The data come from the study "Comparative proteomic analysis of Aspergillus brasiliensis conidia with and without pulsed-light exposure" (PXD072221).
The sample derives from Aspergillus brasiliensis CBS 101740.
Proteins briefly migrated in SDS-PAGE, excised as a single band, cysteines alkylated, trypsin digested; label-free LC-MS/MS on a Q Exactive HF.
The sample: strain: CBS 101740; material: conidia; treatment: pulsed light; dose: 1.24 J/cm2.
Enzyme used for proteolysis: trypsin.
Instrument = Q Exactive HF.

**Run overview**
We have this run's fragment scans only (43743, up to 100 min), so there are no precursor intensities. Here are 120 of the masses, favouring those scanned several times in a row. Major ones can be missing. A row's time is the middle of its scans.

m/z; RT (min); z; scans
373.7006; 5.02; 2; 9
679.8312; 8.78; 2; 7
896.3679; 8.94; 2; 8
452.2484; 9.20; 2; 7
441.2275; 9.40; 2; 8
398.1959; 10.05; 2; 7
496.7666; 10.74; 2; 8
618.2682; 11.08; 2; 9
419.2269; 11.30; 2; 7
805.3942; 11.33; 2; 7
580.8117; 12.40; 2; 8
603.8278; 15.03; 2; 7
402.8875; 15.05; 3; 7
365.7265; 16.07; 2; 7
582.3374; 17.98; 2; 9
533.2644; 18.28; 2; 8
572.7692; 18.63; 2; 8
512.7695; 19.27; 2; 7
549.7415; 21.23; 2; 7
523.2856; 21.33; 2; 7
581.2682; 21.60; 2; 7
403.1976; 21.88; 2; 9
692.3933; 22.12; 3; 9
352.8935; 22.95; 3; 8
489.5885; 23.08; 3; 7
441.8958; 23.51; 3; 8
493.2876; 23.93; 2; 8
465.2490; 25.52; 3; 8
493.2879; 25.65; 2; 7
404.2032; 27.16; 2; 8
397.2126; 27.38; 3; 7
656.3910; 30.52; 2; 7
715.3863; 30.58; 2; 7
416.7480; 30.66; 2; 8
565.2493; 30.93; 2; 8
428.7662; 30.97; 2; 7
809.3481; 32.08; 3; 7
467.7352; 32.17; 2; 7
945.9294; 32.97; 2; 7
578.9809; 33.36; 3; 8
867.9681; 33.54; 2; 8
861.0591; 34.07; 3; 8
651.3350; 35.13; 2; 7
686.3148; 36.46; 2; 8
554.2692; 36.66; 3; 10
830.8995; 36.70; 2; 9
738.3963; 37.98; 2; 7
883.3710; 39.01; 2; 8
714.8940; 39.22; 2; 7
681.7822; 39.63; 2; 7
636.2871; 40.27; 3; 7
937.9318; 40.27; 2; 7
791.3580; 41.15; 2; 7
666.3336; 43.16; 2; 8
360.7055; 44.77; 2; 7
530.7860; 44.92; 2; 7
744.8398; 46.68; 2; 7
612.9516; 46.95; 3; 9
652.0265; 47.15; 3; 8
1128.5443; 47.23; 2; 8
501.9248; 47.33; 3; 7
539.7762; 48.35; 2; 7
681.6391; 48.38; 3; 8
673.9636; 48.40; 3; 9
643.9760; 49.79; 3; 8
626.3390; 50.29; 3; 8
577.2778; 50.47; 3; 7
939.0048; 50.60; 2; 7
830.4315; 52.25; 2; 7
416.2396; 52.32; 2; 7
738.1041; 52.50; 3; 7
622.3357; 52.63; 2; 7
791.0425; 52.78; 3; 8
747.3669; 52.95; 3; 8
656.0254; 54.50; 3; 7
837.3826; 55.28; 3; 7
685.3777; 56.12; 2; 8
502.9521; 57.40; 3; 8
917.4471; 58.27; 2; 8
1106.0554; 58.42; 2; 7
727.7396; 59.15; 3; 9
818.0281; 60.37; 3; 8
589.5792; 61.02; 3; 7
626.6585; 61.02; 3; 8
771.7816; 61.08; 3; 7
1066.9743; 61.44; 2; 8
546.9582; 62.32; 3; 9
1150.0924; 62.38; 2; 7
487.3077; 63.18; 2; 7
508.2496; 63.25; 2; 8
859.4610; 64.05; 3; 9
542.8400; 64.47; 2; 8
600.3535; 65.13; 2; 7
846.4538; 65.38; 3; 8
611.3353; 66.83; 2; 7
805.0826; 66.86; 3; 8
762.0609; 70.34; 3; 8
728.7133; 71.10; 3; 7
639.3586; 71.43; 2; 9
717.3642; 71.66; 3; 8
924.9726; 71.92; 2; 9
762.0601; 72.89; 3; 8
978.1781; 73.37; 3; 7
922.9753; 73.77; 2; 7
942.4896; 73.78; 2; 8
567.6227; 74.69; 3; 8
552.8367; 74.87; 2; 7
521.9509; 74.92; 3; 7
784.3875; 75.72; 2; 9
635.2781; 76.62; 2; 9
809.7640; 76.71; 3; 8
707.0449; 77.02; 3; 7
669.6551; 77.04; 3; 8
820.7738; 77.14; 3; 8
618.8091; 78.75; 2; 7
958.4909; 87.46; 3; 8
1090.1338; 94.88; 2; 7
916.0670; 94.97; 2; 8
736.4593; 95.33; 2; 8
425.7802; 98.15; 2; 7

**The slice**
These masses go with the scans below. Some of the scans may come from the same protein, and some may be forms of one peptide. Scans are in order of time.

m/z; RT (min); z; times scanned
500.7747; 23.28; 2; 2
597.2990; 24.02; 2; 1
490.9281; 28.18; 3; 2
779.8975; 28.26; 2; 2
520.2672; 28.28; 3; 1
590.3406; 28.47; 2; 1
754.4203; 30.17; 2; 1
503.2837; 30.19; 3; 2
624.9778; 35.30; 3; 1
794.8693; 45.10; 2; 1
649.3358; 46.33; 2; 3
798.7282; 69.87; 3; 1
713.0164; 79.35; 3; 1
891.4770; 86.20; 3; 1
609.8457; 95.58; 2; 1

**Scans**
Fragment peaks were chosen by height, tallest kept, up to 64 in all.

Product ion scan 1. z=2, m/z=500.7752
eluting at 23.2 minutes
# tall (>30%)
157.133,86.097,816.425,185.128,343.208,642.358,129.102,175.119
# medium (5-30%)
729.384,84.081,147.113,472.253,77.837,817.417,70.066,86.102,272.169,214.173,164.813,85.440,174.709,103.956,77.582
Match: ALSSGLEPAR
How sure: secure, 99%
Also possible: none in contention
Peak assignments: imm(P) at 70.066, imm(L/I) at 86.097, a2 at 157.133, y1 at 175.119, b2 at 185.128, y3 at 343.208, y4 at 472.253, y6 at 642.358, y7 at 729.384, y8 at 816.425

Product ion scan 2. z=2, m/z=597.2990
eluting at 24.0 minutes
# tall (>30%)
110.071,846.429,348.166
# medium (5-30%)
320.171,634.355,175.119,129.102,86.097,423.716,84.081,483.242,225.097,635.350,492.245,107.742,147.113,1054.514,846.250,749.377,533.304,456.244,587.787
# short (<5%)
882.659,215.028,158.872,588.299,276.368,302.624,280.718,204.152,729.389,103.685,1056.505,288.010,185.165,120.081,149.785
Match: [Gln->pyro-Glu]-QVHPDTGISTR
How sure: secure, 99%
Also possible: none in contention
Peak assignments: imm(L/I) at 86.097, imm(H) at 110.071, y1 at 175.119, a3 at 320.171, b3 at 348.166, y8^2 at 423.716, y9-H2O^2 at 483.242, y9^2 at 492.245, y5 at 533.304, prec-H2O^2 at 588.299, y6 at 634.355, y7 at 749.377, y8 at 846.429

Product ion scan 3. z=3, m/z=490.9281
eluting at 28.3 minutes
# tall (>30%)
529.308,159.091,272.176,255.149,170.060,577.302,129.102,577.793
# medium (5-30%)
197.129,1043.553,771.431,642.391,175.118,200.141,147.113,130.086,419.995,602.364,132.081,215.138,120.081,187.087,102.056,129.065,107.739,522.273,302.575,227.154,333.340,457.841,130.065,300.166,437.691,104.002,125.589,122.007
Match: KASIEQQWIDPR
How sure: probable, 90%
Also possible: none in contention
Peak assignments: imm(E) at 102.056, imm(W) at 159.091, y1 at 175.118, b2 at 200.141, y2-NH3 at 255.149, y2 at 272.176, b5 at 529.308

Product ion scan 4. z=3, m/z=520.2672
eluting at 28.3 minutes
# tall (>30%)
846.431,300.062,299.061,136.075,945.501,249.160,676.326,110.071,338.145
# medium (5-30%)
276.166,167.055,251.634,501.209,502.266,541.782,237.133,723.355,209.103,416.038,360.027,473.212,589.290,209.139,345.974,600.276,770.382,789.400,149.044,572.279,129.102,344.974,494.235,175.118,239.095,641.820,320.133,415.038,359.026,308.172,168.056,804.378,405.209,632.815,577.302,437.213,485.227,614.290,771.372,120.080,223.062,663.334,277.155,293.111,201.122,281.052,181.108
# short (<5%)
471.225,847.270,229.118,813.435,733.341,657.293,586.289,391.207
Match: IYEAHVGISSPETR
How sure: secure, 99%
Also possible: none in contention
Peak assignments: imm(H) at 110.071, imm(Y) at 136.075, y1 at 175.118, internal AH-CO at 181.108, internal IS at 201.122, internal AH at 209.103, internal HV-CO at 209.139, internal HV at 237.133, a2 at 249.160, y4^2 at 251.634, y2 at 276.166, b2 at 277.155, internal YE at 293.111, internal AHV at 308.172, internal EAH-H2O at 320.133, internal EAH at 338.145, y3 at 405.209, internal EAHV at 437.213, internal YEAH at 501.209, y4 at 502.266, y10^2 at 541.782, y11^2 at 577.302, y5 at 589.290, b5 at 614.290, y12-H2O^2 at 632.815, y12^2 at 641.820, y6 at 676.326, y13^2 at 723.355, b7 at 770.382, y8 at 846.431, y9 at 945.501

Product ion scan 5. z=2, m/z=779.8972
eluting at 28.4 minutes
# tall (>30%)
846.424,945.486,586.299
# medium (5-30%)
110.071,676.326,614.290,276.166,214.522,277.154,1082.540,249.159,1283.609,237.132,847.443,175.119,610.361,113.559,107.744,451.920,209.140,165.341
The same neutral mass as scan 4, in a different charge state and at about the same time. The peaks in common include scan 4's b2, b5, y1, y2, y6, y8 and y9.
Match: IYEAHVGISSPETR
How sure: secure, 99%
Also possible: none in contention
Peak assignments: imm(H) at 110.071, y1 at 175.119, internal HV-CO at 209.140, internal HV at 237.132, a2 at 249.159, y2 at 276.166, b2 at 277.154, a5 at 586.299, b5 at 614.290, y6 at 676.326, y8 at 846.424, y9 at 945.486, y10 at 1082.540, b12 at 1283.609

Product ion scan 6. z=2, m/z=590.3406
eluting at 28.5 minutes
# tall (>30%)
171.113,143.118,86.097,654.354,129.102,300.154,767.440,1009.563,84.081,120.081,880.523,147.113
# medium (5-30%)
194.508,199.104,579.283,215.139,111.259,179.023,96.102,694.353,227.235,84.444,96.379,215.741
Match: AVELLSTYRK
How sure: secure, 99%
Also possible: none in contention
Peak assignments: imm(K-NH3) at 84.081, imm(L/I) at 86.097, y1-H2O at 129.102, a2 at 143.118, y1 at 147.113, b2 at 171.113, b3 at 300.154, y5 at 654.354, y6 at 767.440, y7 at 880.523, y8 at 1009.563

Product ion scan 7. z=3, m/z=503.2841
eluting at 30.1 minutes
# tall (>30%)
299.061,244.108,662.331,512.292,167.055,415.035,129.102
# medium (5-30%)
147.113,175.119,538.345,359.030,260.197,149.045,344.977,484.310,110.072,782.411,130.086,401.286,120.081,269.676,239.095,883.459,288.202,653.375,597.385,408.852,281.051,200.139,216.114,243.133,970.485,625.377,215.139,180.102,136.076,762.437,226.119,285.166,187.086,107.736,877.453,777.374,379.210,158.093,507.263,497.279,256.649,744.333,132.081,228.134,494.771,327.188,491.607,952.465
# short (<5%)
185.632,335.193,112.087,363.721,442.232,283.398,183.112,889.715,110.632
Match: RQLNLTEDHLLR
How sure: secure, 99%
Also possible: none in contention
Peak assignments: imm(H) at 110.072, imm(R-NH3) at 112.087, y1-NH3 at 158.093, y1 at 175.119, b4^2 at 256.649, y4^2 at 269.676, b2 at 285.166, y2 at 288.202, y5^2 at 327.188, b6^2 at 363.721, y3 at 401.286, y7^2 at 442.232, prec-H2O^3 at 497.279, b4 at 512.292, y4 at 538.345, a5 at 597.385, b5 at 625.377, y5 at 653.375, y6 at 782.411, y7 at 883.459, b8 at 970.485

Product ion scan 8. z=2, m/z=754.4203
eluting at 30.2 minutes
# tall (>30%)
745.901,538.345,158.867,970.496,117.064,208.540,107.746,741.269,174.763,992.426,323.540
Match: RQLNLTEDHLLR
How sure: uncertain, 60%
Also possible: none in contention
Peak assignments: y4 at 538.345, prec-NH3^2 at 745.901, b8 at 970.496

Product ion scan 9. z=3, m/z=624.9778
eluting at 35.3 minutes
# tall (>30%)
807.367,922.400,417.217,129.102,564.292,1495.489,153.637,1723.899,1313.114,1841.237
Match: VGKQNLPDVDNEFNQR
How sure: probable, 90%
Also possible: none in contention
Peak assignments: a2 at 129.102, y3 at 417.217, y4 at 564.292, y6 at 807.367, y7 at 922.400

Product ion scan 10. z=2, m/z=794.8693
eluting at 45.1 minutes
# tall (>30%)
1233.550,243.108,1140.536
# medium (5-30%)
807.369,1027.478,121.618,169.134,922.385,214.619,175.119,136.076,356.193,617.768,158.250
Match: QNLPDVDNEFNQR
How sure: probable, 90%
Also possible: none in contention
Peak assignments: y1 at 175.119, b2 at 243.108, b3 at 356.193, y6 at 807.369, y10 at 1233.550

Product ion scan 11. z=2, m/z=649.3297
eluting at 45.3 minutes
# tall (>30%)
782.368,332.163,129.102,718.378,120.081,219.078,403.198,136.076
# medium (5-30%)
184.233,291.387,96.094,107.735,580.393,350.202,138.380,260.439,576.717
Match: LAM[Oxidation]AIPDM[Oxidation]YIK
How sure: probable, 90%
Also possible: none in contention
Peak assignments: y1-H2O at 129.102, imm(Y) at 136.076, b3 at 332.163, b4 at 403.198, y6-CH4SO at 718.378, y6 at 782.368

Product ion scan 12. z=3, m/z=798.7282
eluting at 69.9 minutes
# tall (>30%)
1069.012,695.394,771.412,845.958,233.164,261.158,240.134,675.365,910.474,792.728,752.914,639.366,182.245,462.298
Match: EKSDDEWDIGNLSFTLVNRR
How sure: probable, 90%
Also possible: none in contention
Peak assignments: b2-H2O at 240.134, y12^2 at 695.394, y13^2 at 752.914, prec-H2O^3 at 792.728, y14^2 at 845.958, y15^2 at 910.474, y18^2 at 1069.012

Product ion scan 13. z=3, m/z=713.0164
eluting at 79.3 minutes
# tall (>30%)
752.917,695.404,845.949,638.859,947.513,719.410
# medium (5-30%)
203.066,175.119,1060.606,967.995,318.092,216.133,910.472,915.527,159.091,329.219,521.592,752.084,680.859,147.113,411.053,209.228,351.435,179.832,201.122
Against scan 12, this peptide measures about 257.14 Da lighter. Shared peaks include that scan's y12^2, y13^2, y14^2 and y15^2.
Match: SDDEWDIGNLSFTLVNRR
How sure: probable, 90%
Also possible: none in contention
Peak assignments: imm(W) at 159.091, y1 at 175.119, internal LS at 201.122, b2 at 203.066, b3 at 318.092, y11^2 at 638.859, y12^2 at 695.404, y13^2 at 752.917, y14^2 at 845.949, y15^2 at 910.472, y16^2 at 967.995

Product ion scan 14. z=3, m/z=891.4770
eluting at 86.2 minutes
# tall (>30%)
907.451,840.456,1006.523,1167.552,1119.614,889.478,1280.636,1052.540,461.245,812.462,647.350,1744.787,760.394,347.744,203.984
Match: RQLDDLVPVWAVLDYTDSALVQR
How sure: probable, 90%
Also possible: none in contention
Peak assignments: b11^2 at 647.350, a7 at 812.462, b7 at 840.456, y8 at 889.478, y9 at 1052.540, y10 at 1167.552, y11 at 1280.636

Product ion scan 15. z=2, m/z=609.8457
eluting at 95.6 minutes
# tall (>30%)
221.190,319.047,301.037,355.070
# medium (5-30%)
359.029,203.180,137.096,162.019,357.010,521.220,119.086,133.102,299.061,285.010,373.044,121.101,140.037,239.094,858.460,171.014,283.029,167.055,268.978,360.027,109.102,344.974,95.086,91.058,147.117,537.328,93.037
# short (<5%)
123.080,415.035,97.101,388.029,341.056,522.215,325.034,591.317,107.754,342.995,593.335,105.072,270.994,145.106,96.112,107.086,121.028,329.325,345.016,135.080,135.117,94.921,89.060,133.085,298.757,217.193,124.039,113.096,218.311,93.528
Match: no peptide assigned

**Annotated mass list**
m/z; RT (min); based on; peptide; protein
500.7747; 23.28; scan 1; ALSSGLEPAR; Protein transport protein SEC24 (A0A1L9UNV7)
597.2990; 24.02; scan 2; [Gln->pyro-Glu]-QVHPDTGISTR; Histone H2B (A0A1L9V3J1)
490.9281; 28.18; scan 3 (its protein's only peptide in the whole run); KASIEQQWIDPR; Septin-type G domain-containing protein (A0A1L9UCF7) (rests on one peptide)
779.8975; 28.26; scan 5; IYEAHVGISSPETR; 1,4-alpha-glucan-branching enzyme (A0A1L9UZT2)
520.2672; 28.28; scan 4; IYEAHVGISSPETR; 1,4-alpha-glucan-branching enzyme (A0A1L9UZT2)
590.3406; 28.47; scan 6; AVELLSTYRK; Protein transport protein SEC24 (A0A1L9UNV7)
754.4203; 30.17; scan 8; RQLNLTEDHLLR (uncertain); 1,4-alpha-glucan-branching enzyme (A0A1L9UZT2), if the peptide is right
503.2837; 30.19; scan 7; RQLNLTEDHLLR; 1,4-alpha-glucan-branching enzyme (A0A1L9UZT2)
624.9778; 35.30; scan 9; VGKQNLPDVDNEFNQR; Protein transport protein SEC24 (A0A1L9UNV7)
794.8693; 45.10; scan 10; QNLPDVDNEFNQR; Protein transport protein SEC24 (A0A1L9UNV7)
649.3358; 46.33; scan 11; LAM[Oxidation]AIPDM[Oxidation]YIK; 1,4-alpha-glucan-branching enzyme (A0A1L9UZT2)
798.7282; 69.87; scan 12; EKSDDEWDIGNLSFTLVNRR; 1,4-alpha-glucan-branching enzyme (A0A1L9UZT2)
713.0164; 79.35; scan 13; SDDEWDIGNLSFTLVNRR; 1,4-alpha-glucan-branching enzyme (A0A1L9UZT2)
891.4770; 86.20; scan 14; RQLDDLVPVWAVLDYTDSALVQR; ACT domain-containing protein (A0A1L9UI57)
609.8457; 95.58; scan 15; unlabelled; -

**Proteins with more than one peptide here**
- Scans 1, 6, 9 and 10: 4 peptides of Protein transport protein SEC24 (ASPBRDRAFT_496933, A0A1L9UNV7). These scans cover residues 672-681, 688-697 and 839-854 of its 919 residues.
- Scans 4, 5, 7, 11, 12 and 13: 5 peptides of 1,4-alpha-glucan-branching enzyme (ASPBRDRAFT_165825, A0A1L9UZT2). These scans cover residues 190-203, 426-436, 440-459 and 556-567 of its 692 residues. Scan 8 may belong here too.